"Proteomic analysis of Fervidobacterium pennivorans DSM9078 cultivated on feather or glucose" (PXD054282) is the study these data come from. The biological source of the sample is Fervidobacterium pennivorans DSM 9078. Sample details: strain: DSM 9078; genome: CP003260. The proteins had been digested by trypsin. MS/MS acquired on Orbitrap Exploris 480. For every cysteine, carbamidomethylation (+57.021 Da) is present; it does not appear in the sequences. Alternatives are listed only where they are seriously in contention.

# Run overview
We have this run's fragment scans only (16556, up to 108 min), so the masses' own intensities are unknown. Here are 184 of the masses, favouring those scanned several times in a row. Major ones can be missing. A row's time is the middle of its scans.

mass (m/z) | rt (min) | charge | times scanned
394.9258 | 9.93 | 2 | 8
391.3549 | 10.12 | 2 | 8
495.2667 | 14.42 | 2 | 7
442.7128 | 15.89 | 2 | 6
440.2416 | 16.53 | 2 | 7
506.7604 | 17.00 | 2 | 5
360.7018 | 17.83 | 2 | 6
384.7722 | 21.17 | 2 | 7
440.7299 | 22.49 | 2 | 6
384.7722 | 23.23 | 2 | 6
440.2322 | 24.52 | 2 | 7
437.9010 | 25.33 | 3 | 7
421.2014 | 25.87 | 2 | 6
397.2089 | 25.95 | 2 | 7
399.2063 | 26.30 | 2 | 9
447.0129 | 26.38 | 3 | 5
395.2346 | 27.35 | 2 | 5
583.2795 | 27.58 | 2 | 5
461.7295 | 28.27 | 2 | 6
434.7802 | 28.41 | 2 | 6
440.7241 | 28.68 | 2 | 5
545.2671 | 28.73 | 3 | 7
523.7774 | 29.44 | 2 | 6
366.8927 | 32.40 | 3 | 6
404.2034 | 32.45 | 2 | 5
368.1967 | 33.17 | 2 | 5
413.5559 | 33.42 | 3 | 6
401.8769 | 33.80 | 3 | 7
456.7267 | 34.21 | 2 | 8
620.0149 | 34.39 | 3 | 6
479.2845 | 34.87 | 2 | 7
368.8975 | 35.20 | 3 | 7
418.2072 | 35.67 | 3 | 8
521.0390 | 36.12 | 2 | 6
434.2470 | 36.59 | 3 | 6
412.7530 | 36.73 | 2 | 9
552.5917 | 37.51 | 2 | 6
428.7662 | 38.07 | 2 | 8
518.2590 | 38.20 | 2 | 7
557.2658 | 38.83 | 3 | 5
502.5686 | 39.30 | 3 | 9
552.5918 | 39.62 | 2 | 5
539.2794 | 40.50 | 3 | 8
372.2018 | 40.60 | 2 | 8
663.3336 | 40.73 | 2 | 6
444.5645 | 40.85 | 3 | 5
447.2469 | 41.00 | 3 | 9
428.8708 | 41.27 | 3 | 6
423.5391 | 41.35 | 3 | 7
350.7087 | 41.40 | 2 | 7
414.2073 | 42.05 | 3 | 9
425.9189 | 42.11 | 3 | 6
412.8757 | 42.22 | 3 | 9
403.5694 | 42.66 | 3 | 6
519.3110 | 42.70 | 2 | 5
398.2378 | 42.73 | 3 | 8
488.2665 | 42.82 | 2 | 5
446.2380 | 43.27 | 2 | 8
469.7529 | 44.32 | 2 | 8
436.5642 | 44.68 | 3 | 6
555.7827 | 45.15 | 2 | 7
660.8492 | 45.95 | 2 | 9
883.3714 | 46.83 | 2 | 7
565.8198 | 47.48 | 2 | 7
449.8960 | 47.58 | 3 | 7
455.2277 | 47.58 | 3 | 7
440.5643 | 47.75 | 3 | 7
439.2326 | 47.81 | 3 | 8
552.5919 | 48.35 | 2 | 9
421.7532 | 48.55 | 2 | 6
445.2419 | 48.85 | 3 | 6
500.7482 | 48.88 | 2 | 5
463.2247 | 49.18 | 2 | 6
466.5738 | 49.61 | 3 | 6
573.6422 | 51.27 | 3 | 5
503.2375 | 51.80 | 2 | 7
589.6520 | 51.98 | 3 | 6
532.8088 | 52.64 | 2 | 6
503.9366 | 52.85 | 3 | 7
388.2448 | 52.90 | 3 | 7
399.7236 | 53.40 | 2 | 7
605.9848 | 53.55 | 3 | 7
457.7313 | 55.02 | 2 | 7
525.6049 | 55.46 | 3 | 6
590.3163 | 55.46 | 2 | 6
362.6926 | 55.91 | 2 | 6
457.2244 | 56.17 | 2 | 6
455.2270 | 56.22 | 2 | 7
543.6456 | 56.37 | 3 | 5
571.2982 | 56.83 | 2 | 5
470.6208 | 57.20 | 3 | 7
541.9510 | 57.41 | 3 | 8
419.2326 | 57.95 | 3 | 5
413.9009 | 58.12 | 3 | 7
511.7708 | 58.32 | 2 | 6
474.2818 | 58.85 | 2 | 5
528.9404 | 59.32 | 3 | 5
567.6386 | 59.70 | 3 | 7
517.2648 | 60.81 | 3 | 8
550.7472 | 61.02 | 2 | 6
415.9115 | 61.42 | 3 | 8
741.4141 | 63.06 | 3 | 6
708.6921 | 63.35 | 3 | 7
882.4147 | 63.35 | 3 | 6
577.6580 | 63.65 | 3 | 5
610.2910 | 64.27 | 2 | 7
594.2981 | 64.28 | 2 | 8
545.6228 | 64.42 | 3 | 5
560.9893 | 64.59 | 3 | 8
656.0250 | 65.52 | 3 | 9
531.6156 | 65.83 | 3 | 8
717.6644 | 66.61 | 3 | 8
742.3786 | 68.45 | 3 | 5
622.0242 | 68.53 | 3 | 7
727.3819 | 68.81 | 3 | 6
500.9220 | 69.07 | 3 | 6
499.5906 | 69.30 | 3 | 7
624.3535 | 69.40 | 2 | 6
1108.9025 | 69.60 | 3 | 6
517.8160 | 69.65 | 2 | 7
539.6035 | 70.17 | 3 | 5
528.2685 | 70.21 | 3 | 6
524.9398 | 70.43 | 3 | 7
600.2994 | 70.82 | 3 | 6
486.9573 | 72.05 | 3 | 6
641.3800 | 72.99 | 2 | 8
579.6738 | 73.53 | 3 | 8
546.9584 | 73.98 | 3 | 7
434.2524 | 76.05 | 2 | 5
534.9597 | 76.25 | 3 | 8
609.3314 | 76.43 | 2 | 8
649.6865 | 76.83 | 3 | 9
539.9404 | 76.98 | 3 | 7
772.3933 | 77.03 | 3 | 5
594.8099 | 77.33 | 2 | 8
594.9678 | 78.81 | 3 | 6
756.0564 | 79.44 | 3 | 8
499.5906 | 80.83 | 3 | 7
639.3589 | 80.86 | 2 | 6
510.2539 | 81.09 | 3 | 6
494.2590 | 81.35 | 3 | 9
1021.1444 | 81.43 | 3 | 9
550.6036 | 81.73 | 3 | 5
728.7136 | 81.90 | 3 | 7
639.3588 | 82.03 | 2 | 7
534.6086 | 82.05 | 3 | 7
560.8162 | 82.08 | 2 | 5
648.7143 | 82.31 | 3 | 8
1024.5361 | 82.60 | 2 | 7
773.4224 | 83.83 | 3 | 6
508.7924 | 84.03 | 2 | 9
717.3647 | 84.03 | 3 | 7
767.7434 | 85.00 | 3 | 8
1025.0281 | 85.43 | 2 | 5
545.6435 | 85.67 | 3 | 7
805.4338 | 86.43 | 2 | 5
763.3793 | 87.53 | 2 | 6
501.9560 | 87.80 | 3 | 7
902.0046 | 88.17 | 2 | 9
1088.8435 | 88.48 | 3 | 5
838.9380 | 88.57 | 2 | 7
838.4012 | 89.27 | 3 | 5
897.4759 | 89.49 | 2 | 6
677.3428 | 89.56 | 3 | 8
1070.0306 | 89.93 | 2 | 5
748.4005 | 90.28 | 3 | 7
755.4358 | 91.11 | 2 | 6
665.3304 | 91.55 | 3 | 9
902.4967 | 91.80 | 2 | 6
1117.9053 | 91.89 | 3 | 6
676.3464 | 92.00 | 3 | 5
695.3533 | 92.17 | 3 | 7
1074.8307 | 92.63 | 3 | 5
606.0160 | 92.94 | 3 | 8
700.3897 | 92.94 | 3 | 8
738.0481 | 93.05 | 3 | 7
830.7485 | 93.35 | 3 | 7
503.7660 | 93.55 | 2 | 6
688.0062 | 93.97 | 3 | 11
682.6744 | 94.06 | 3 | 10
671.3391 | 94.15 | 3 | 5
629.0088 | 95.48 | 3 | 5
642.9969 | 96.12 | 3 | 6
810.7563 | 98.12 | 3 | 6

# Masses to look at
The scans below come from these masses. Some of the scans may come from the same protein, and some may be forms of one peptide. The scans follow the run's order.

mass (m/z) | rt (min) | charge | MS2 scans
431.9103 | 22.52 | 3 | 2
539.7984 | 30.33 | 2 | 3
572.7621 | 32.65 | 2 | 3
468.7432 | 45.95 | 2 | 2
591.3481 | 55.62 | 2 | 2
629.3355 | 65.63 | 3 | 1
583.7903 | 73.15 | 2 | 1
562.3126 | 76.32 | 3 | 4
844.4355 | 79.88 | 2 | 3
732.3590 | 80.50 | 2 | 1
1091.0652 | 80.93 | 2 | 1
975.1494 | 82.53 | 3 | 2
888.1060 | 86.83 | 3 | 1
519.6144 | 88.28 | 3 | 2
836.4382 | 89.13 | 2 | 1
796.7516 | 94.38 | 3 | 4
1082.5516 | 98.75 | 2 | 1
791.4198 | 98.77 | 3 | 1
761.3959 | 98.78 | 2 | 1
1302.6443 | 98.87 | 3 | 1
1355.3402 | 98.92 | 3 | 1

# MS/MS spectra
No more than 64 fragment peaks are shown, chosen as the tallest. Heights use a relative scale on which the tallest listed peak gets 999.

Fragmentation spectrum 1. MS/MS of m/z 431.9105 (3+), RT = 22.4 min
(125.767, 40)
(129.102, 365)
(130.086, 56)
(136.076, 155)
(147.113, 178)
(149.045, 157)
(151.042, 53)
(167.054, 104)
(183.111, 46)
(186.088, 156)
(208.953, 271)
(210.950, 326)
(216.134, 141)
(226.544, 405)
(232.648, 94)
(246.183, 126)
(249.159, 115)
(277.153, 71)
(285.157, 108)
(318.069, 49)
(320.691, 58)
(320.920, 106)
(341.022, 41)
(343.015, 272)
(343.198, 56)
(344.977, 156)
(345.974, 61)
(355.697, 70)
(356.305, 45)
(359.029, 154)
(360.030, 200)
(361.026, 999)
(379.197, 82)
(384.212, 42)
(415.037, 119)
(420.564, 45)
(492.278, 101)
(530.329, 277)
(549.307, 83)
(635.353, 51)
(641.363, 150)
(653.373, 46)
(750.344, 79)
Candidates:
1. SKYIGSQVANVK (confident, 99%)
Assignments:
147.113 y1
246.183 y2
530.329 y5
216.134 b2
379.197 b3
492.278 b4
549.307 b5
129.102 y1-H2O
130.086 y1-NH3
343.198 y3-NH3
641.363 y6-NH3
285.157 internal-VAN
136.076 Imm-Y

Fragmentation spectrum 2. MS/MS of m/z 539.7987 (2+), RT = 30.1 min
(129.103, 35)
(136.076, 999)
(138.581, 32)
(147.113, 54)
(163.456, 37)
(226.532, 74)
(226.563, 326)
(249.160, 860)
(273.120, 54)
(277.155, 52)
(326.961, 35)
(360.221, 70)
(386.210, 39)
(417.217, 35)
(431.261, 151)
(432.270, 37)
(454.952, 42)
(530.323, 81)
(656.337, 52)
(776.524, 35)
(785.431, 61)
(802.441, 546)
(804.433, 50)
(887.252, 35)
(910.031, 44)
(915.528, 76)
Candidates:
1. YIGSQVANVK (confident, 99%)
Assignments:
147.113 y1
360.221 y3
431.261 y4
802.441 y8
915.528 y9
277.155 b2
129.103 y1-H2O
249.160 a2
273.120 internal-GSQ
136.076 Imm-Y

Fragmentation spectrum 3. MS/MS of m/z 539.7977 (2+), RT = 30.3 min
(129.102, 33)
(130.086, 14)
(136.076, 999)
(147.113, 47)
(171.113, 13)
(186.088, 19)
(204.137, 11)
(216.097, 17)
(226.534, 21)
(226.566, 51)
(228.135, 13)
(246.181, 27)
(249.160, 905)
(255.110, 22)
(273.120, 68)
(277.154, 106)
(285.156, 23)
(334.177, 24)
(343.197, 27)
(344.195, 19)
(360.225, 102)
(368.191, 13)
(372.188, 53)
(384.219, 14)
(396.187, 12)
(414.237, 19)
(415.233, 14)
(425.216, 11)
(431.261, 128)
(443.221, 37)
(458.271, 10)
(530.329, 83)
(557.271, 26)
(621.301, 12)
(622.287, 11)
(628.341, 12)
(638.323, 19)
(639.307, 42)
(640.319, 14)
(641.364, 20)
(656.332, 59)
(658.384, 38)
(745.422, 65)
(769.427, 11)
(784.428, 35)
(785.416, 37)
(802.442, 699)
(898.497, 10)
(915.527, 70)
The same precursor as scan 2 and at about the same time. Recurring here: scan 2's b2, y1, y3, y4, y8 and y9.
Candidates:
1. YIGSQVANVK (confident, 99%)
Assignments:
147.113 y1
246.181 y2
360.225 y3
431.261 y4
530.329 y5
658.384 y6
745.422 y7
802.442 y8
915.527 y9
458.271 y9²⁺
277.154 b2
334.177 b3
129.102 y1-H2O
130.086 y1-NH3
343.197 y3-NH3
414.237 y4-NH3
641.364 y6-NH3
784.428 y8-H2O
785.416 y8-NH3
898.497 y9-NH3
249.160 a2
171.113 internal-IG
186.088 internal-AN
216.097 internal-SQ
228.135 internal-QV
255.110 internal-GSQ-H2O
273.120 internal-GSQ
285.156 internal-VAN
372.188 internal-GSQV
136.076 Imm-Y

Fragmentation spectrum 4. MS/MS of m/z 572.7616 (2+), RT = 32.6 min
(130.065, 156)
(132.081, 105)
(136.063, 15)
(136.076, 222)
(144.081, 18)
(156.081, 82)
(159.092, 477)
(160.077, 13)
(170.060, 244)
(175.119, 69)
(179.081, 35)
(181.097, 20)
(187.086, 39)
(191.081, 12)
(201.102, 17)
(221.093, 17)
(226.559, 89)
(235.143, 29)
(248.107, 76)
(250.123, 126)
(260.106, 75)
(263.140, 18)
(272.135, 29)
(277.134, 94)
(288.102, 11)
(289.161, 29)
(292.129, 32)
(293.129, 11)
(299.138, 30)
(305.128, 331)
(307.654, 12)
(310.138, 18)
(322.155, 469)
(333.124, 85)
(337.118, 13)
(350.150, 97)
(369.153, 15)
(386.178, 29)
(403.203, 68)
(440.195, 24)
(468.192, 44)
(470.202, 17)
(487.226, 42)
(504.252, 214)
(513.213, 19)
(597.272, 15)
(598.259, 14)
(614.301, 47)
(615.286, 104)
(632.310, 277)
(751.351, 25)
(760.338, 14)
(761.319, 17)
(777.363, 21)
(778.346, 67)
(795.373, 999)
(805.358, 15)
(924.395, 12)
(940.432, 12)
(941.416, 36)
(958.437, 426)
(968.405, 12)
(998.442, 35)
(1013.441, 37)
Candidates:
1. WYYQTNNR (confident, 99%)
Assignments:
175.119 y1
289.161 y2
403.203 y3
504.252 y4
632.310 y5
795.373 y6
958.437 y7
350.150 b2
513.213 b3
272.135 y2-NH3
386.178 y3-NH3
487.226 y4-NH3
614.301 y5-H2O
615.286 y5-NH3
307.654 y5-H2O²⁺
777.363 y6-H2O
778.346 y6-NH3
940.432 y7-H2O
941.416 y7-NH3
322.155 a2
292.129 internal-YQ
136.076 Imm-Y
159.092 Imm-W

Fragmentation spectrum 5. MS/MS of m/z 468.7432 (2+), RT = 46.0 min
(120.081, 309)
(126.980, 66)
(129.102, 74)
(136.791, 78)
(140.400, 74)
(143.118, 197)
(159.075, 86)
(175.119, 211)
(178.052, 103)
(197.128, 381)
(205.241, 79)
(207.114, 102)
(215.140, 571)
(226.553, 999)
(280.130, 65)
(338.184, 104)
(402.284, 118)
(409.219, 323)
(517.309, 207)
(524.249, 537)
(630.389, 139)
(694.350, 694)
Candidates:
1. EIGLDAYR (confident, 99%)
Assignments:
175.119 y1
338.184 y2
409.219 y3
524.249 y4
694.350 y6
215.140 a2

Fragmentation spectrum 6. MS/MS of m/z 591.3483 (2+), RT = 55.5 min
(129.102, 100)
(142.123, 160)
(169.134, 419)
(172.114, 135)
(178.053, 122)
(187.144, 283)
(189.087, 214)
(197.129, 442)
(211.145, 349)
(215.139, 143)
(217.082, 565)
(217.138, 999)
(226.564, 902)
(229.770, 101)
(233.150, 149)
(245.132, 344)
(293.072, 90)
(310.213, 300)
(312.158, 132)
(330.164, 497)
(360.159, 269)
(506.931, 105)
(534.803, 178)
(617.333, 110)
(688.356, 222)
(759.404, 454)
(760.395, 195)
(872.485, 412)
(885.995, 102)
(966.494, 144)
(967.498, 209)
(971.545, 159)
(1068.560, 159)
Candidates:
1. IPVIAAGGIADGK (confident, 99%)
Assignments:
617.333 y7
688.356 y8
759.404 y9
872.485 y10
971.545 y11
534.803 y12²⁺
211.145 b2
310.213 b3
129.102 y1-H2O

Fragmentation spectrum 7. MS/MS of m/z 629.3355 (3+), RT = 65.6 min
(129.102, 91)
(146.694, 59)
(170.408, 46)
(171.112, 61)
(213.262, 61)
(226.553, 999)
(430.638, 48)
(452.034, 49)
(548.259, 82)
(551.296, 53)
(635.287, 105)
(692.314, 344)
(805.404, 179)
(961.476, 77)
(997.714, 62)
Candidates:
1. LAAAVSNAGGLGVIGSGAMNR (probable, 90%)
Assignments:
548.259 y5
635.287 y6
692.314 y7
805.404 y8
961.476 y10

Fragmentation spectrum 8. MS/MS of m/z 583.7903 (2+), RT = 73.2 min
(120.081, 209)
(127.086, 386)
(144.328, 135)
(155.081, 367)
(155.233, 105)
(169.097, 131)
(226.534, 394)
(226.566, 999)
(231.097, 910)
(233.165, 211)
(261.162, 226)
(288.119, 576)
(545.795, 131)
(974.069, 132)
Candidates:
1. IFYSSPAIGPD (likely, 80%)
Assignments:
231.097 y2
288.119 y3
261.162 b2
233.165 a2
127.086 internal-GP-CO
155.081 internal-GP
169.097 internal-PA
120.081 Imm-F

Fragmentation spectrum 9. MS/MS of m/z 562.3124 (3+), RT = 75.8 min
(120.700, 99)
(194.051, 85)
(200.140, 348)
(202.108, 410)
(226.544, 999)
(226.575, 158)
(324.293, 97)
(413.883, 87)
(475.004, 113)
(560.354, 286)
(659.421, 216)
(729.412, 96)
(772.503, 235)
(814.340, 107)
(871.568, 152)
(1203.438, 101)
Candidates:
1. NLQEAEEVLVGSLRK (probable, 90%)
Assignments:
560.354 y5
659.421 y6
772.503 y7
871.568 y8
729.412 y13²⁺
200.140 a2

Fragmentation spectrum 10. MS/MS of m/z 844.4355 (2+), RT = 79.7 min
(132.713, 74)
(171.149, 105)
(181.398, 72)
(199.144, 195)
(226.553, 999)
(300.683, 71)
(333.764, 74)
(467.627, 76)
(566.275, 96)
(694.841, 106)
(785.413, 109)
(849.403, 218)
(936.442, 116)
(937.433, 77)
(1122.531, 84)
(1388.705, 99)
Candidates:
1. VVTPGLANSPWPM[+15.9949]FR (probable, 90%)
Assignments:
566.275 y4
849.403 y6
936.442 y7
694.841 y12²⁺
199.144 b2
785.413 y6-CH4SO
171.149 a2

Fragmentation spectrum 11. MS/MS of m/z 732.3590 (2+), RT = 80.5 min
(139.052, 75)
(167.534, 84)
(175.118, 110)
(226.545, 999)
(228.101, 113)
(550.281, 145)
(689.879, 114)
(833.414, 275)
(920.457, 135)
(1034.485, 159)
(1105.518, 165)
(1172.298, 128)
Candidates:
1. TSGLANSPWPMFR (confident, 99%)
Assignments:
175.118 y1
550.281 y4
833.414 y6
920.457 y7
1034.485 y8
1105.518 y9
228.101 b3-H2O

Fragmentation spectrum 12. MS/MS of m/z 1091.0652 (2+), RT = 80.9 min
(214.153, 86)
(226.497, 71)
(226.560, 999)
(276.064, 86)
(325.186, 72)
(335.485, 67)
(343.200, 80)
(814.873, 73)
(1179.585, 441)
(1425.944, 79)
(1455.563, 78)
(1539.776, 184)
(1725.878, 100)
Candidates:
1. QLTISVSSSVPVGTYNMEIR (possible, 60%)
Assignments:
1179.585 y10
1539.776 y14
1725.878 y16
343.200 b3
325.186 b3-H2O
214.153 a2

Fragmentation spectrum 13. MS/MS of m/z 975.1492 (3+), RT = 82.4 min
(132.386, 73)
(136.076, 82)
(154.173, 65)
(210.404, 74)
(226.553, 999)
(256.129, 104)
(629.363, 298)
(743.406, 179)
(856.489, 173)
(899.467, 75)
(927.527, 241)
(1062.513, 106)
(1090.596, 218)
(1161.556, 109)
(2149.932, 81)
Candidates:
1. SPAIGSDGTIYVGSEDGNLYAINPNGTLK (probable, 90%)
Assignments:
629.363 y6
743.406 y7
856.489 y8
927.527 y9
1090.596 y10
256.129 b3
1062.513 b11
136.076 Imm-Y

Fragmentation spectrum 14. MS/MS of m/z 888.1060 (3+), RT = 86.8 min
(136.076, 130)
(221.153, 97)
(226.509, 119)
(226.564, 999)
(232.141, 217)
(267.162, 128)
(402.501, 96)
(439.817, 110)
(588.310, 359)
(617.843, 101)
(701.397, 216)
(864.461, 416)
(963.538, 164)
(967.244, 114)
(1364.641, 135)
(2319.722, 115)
Candidates:
1. TSIGYGTYSSPAIGADGTVYIGALDGR (possible, 60%)
Assignments:
232.141 y2
588.310 y6
701.397 y7
864.461 y8
963.538 y9
136.076 Imm-Y

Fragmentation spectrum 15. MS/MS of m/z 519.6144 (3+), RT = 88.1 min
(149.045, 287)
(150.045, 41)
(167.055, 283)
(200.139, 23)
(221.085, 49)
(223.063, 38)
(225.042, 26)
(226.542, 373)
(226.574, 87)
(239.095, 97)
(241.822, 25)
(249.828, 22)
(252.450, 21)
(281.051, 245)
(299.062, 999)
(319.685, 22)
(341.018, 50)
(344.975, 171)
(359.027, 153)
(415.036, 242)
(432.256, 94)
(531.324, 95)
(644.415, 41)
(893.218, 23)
Relative to scan 9, this peptide measures about 128.09 Da lighter. Moved by the same mass: scan 9's y5 to 432.256 (y4 here), y6 to 531.324 (y5 here), y7 to 644.415 (y6 here).
Candidates:
1. NLQEAEEVLVGSLR (possible, 60%)
Assignments:
432.256 y4
531.324 y5
644.415 y6
200.139 a2

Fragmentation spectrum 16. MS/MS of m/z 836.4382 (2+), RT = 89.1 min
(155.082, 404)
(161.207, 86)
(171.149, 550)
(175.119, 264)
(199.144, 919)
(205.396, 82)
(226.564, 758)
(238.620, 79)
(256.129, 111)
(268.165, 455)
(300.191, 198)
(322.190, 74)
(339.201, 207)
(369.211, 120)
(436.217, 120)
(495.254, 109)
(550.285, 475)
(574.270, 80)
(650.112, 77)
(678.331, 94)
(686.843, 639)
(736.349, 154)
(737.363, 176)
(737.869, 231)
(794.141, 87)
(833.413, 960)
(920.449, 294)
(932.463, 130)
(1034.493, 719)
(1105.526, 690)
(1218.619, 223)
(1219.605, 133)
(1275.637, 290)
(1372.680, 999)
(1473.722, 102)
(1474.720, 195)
Relative to scan 10, the neutral mass is about 15.99 Da lighter. The peaks in common include that scan's b2. Shifted by that mass, divided by the ion's charge: that scan's y4 to 550.285, y6 to 833.413, y7 to 920.449, y12²⁺ to 686.843.
Candidates:
1. VVTPGLANSPWPMFR (confident, 99%)
Assignments:
175.119 y1
322.190 y2
550.285 y4
736.349 y5
833.413 y6
920.449 y7
1034.493 y8
1105.526 y9
1218.619 y10
1275.637 y11
1372.680 y12
686.843 y12²⁺
1473.722 y13
737.363 y13²⁺
199.144 b2
300.191 b3
678.331 y12-NH3²⁺
171.149 a2
155.082 internal-PG
256.129 internal-TPG
268.165 internal-PGL
339.201 internal-PGLA
369.211 internal-TPGL
737.869 y13²⁺ 13C

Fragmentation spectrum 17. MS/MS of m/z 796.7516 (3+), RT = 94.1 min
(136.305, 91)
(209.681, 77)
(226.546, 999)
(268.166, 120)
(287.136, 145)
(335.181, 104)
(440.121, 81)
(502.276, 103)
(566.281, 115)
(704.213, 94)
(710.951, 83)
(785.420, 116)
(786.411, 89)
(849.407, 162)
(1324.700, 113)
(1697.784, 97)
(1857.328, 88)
Candidates:
1. TANITVTVVTPGLANSPWPM[+15.9949]FR (possible, 60%)
Assignments:
566.281 y4
849.407 y6
287.136 b3
502.276 y4-CH4SO

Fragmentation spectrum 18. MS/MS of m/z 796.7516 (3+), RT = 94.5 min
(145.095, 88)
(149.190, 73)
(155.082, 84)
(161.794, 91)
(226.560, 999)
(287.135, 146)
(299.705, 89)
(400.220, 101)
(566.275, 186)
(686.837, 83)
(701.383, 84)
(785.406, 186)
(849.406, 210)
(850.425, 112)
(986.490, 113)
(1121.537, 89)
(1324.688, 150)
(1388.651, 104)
Candidates:
1. TANITVTVVTPGLANSPWPM[+15.9949]FR (probable, 90%)
Assignments:
566.275 y4
849.406 y6
287.135 b3
400.220 b4
701.383 b7
785.406 y6-CH4SO
986.490 y18-NH3²⁺
155.082 b2-H2O
145.095 a2

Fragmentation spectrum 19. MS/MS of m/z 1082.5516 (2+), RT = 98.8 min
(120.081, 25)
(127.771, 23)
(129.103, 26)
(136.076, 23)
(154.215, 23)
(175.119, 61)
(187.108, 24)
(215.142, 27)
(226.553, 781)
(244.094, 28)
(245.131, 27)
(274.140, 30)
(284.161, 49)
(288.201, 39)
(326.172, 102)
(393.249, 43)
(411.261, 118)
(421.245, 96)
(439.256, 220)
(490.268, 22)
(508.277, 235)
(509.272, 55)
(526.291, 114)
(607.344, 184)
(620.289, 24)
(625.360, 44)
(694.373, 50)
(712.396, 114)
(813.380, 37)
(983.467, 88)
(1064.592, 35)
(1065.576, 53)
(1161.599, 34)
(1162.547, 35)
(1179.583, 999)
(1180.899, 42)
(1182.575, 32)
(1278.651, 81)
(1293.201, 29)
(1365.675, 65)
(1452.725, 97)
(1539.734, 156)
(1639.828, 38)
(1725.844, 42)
Candidates:
1. [-17.0265]-QLTISVSSSVPVGTYNMEIR (confident, 99%)
Assignments:
175.119 y1
288.201 y2
983.467 y8
1179.583 y10
1278.651 y11
1365.675 y12
1452.725 y13
1539.734 y14
1725.844 y16
326.172 b3
439.256 b4
526.291 b5
625.360 b6
712.396 b7
1162.547 y10-NH3
421.245 b4-H2O
508.277 b5-H2O
607.344 b6-H2O
694.373 b7-H2O
411.261 a4
187.108 internal-SV
274.140 internal-SVS
284.161 internal-SVP
136.076 Imm-Y

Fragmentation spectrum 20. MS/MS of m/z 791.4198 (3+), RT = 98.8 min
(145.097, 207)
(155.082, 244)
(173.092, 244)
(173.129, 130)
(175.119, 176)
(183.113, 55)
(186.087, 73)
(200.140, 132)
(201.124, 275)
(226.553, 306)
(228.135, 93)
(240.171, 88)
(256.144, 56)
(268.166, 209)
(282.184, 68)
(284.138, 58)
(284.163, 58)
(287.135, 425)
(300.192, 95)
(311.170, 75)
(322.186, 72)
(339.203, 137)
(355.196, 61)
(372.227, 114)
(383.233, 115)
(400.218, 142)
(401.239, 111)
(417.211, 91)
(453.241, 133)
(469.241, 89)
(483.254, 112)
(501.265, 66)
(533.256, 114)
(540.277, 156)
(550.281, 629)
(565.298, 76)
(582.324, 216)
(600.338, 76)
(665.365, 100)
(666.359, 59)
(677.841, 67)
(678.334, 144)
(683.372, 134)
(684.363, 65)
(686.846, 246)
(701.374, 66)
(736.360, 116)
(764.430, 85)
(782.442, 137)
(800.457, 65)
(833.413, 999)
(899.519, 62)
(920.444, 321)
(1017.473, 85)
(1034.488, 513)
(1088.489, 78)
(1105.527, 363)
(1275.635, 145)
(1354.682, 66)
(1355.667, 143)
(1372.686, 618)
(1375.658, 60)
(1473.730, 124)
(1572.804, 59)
Compared with scan 18, this peptide measures about 16.00 Da lighter. Shared peaks include scan 18's b3 and b4. Moved by the same mass: scan 18's y4 to 550.281, y6 to 833.413.
Candidates:
1. TANITVTVVTPGLANSPWPMFR (confident, 99%)
Assignments:
175.119 y1
322.186 y2
550.281 y4
736.360 y5
833.413 y6
417.211 y6²⁺
920.444 y7
1034.488 y8
1105.527 y9
1275.635 y11
1372.686 y12
686.846 y12²⁺
1473.730 y13
1572.804 y14
173.092 b2
287.135 b3
400.218 b4
501.265 b5
600.338 b6
800.457 b8
899.519 b9
533.256 y4-NH3
1017.473 y8-NH3
1088.489 y9-NH3
1354.682 y12-H2O
1355.667 y12-NH3
677.841 y12-H2O²⁺
678.334 y12-NH3²⁺
155.082 b2-H2O
483.254 b5-H2O
582.324 b6-H2O
683.372 b7-H2O
684.363 b7-NH3
782.442 b8-H2O
145.097 a2
372.227 a4
173.129 internal-TV-CO
183.113 internal-TV-H2O
186.087 internal-AN
200.140 internal-NI-CO
201.124 internal-TV
228.135 internal-NI
256.144 internal-PW-CO
268.166 internal-PGL
282.184 internal-VTV-H2O
284.138 internal-PW
300.192 internal-VTV
339.203 internal-PGLA
355.196 internal-VTPG
401.239 internal-TVTV
540.277 internal-PGLANS

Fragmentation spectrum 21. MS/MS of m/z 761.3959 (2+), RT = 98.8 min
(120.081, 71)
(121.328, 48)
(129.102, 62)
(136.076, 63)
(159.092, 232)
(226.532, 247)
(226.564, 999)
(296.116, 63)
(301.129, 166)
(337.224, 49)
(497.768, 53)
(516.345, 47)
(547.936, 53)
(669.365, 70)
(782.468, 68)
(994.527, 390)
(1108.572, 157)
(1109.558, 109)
Candidates:
1. GGWLNPDIALYFR (probable, 90%)
Assignments:
669.365 y5
994.527 y8
497.768 y8²⁺
1108.572 y9
301.129 b3
120.081 Imm-F
136.076 Imm-Y
159.092 Imm-W

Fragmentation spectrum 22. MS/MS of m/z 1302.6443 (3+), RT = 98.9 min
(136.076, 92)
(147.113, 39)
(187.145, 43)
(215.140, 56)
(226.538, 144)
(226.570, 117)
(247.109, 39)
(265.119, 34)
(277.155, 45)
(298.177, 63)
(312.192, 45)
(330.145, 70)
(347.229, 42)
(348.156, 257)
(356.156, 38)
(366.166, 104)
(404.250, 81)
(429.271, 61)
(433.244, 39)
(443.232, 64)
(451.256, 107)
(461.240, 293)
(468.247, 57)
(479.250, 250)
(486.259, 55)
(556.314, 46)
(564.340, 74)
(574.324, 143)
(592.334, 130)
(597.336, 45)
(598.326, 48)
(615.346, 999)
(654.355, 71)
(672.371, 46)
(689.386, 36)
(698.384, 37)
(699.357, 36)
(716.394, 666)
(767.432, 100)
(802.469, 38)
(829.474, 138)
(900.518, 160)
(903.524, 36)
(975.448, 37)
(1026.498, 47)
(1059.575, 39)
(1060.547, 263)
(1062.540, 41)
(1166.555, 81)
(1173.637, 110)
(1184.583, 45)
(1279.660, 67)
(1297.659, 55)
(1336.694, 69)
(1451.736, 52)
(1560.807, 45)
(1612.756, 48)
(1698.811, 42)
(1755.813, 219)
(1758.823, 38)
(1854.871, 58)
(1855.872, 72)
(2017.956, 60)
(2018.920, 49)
Candidates:
1. YTTIIPITSSPAIGSDGTIYVGSCDYLCALTPNGSLK (confident, 99%)
Assignments:
147.113 y1
347.229 y3
404.250 y4
615.346 y6
716.394 y7
829.474 y8
900.518 y9
1060.547 y10
1173.637 y11
1336.694 y12
1451.736 y13
1755.813 y16
1854.871 y17
2017.956 y18
265.119 b2
366.166 b3
479.250 b4
592.334 b5
689.386 b6
802.469 b7
903.524 b8
597.336 y6-H2O
598.326 y6-NH3
698.384 y7-H2O
247.109 b2-H2O
348.156 b3-H2O
461.240 b4-H2O
574.324 b5-H2O
1059.575 b10-H2O
451.256 a4
564.340 a5
187.145 internal-TI-CO
215.140 internal-TI
277.155 internal-IY
312.192 internal-PIT
356.156 internal-PNGS
429.271 internal-TTII
433.244 internal-IYVG
486.259 internal-PITSS
136.076 Imm-Y
1855.872 y17 13C

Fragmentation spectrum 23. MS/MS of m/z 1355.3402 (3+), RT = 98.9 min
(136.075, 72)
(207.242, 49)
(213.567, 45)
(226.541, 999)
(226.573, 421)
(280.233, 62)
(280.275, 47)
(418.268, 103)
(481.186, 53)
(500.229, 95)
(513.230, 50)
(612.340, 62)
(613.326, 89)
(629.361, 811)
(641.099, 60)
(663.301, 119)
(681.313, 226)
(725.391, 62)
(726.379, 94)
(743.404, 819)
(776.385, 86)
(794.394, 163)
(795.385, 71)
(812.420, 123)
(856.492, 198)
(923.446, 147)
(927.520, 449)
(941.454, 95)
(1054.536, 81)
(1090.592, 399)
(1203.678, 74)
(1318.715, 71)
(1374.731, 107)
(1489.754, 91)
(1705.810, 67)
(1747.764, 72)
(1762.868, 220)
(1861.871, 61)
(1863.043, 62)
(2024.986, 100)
Compared with scan 13, this peptide measures about 1140.57 Da heavier. Shared peaks include that scan's y6, y7, y8, y9 and y10.
Candidates:
1. YTTDSLIFISSPAIGSDGTIYVGSEDGNLYAINPNGTLK (probable, 90%)
Assignments:
418.268 y4
629.361 y6
743.404 y7
856.492 y8
927.520 y9
1090.592 y10
1203.678 y11
1374.731 y13
1489.754 y14
1705.810 y16
1762.868 y17
2024.986 y19
481.186 b4
681.313 b6
794.394 b7
941.454 b8
1054.536 b9
612.340 y6-NH3
725.391 y7-H2O
726.379 y7-NH3
663.301 b6-H2O
776.385 b7-H2O
923.446 b8-H2O
136.075 Imm-Y

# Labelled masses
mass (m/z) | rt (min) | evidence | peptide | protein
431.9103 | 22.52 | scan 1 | SKYIGSQVANVK | WD40-like repeat protein (H9UBE2)
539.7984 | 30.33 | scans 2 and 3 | YIGSQVANVK | WD40-like repeat protein (H9UBE2)
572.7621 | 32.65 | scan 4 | WYYQTNNR | WD40-like repeat protein (H9UBE2)
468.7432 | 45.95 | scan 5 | EIGLDAYR | Beta-glucosidase (H9U9K9)
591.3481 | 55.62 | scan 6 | IPVIAAGGIADGK | Enoyl-(Acyl-carrier-protein) reductase II (H9UBV8)
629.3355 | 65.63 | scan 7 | LAAAVSNAGGLGVIGSGAMNR | Enoyl-(Acyl-carrier-protein) reductase II (H9UBV8)
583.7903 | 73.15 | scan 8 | IFYSSPAIGPD (uncertain) | WD40-like repeat protein (H9UBE2), if the peptide is right
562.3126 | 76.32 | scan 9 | NLQEAEEVLVGSLRK | Enoyl-(Acyl-carrier-protein) reductase II (H9UBV8)
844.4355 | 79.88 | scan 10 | VVTPGLANSPWPM[+15.9949]FR | WD40-like repeat protein (H9UBE2)
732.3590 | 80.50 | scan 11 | TSGLANSPWPMFR | a variant or close relative of WD40-like repeat protein (H9UBE2)
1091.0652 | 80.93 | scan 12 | QLTISVSSSVPVGTYNMEIR (uncertain) | WD40-like repeat protein (H9UBE2), if the peptide is right
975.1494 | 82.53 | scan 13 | SPAIGSDGTIYVGSEDGNLYAINPNGTLK | WD40-like repeat protein (H9UBE2)
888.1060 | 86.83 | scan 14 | TSIGYGTYSSPAIGADGTVYIGALDGR (uncertain) | a variant or close relative of WD40-like repeat protein (H9UBE2), if the peptide is right
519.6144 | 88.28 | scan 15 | NLQEAEEVLVGSLR (uncertain) | Enoyl-(Acyl-carrier-protein) reductase II (H9UBV8), if the peptide is right
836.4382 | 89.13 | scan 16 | VVTPGLANSPWPMFR | WD40-like repeat protein (H9UBE2)
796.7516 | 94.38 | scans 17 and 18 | TANITVTVVTPGLANSPWPM[+15.9949]FR | WD40-like repeat protein (H9UBE2)
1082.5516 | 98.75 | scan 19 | [-17.0265]-QLTISVSSSVPVGTYNMEIR | WD40-like repeat protein (H9UBE2)
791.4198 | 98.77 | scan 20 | TANITVTVVTPGLANSPWPMFR | WD40-like repeat protein (H9UBE2)
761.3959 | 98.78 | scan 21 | GGWLNPDIALYFR | Beta-glucosidase (H9U9K9)
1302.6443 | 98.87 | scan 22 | YTTIIPITSSPAIGSDGTIYVGSCDYLCALTPNGSLK | WD40-like repeat protein (H9UBE2)
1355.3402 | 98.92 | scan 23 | YTTDSLIFISSPAIGSDGTIYVGSEDGNLYAINPNGTLK | WD40-like repeat protein (H9UBE2)

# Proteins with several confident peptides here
- Scans 1, 2, 3, 4, 10, 11, 13, 16, 18, 19, 20, 22 and 23: 10 peptides of WD40-like repeat protein (Ferpe_0712, H9UBE2) or of its close relatives. Scans 8, 12, 14 and 17 may belong here too.
- Scans 5 and 21: 2 peptides of Beta-glucosidase (Ferpe_0040, H9U9K9). These scans cover residues 71-78 and 132-144 of its 438 residues.
- Scans 6, 7 and 9: 3 peptides of Enoyl-(Acyl-carrier-protein) reductase II (Ferpe_0889, H9UBV8). These scans cover residues 32-52, 167-179 and 251-265 of its 315 residues. Scan 15 may belong here too.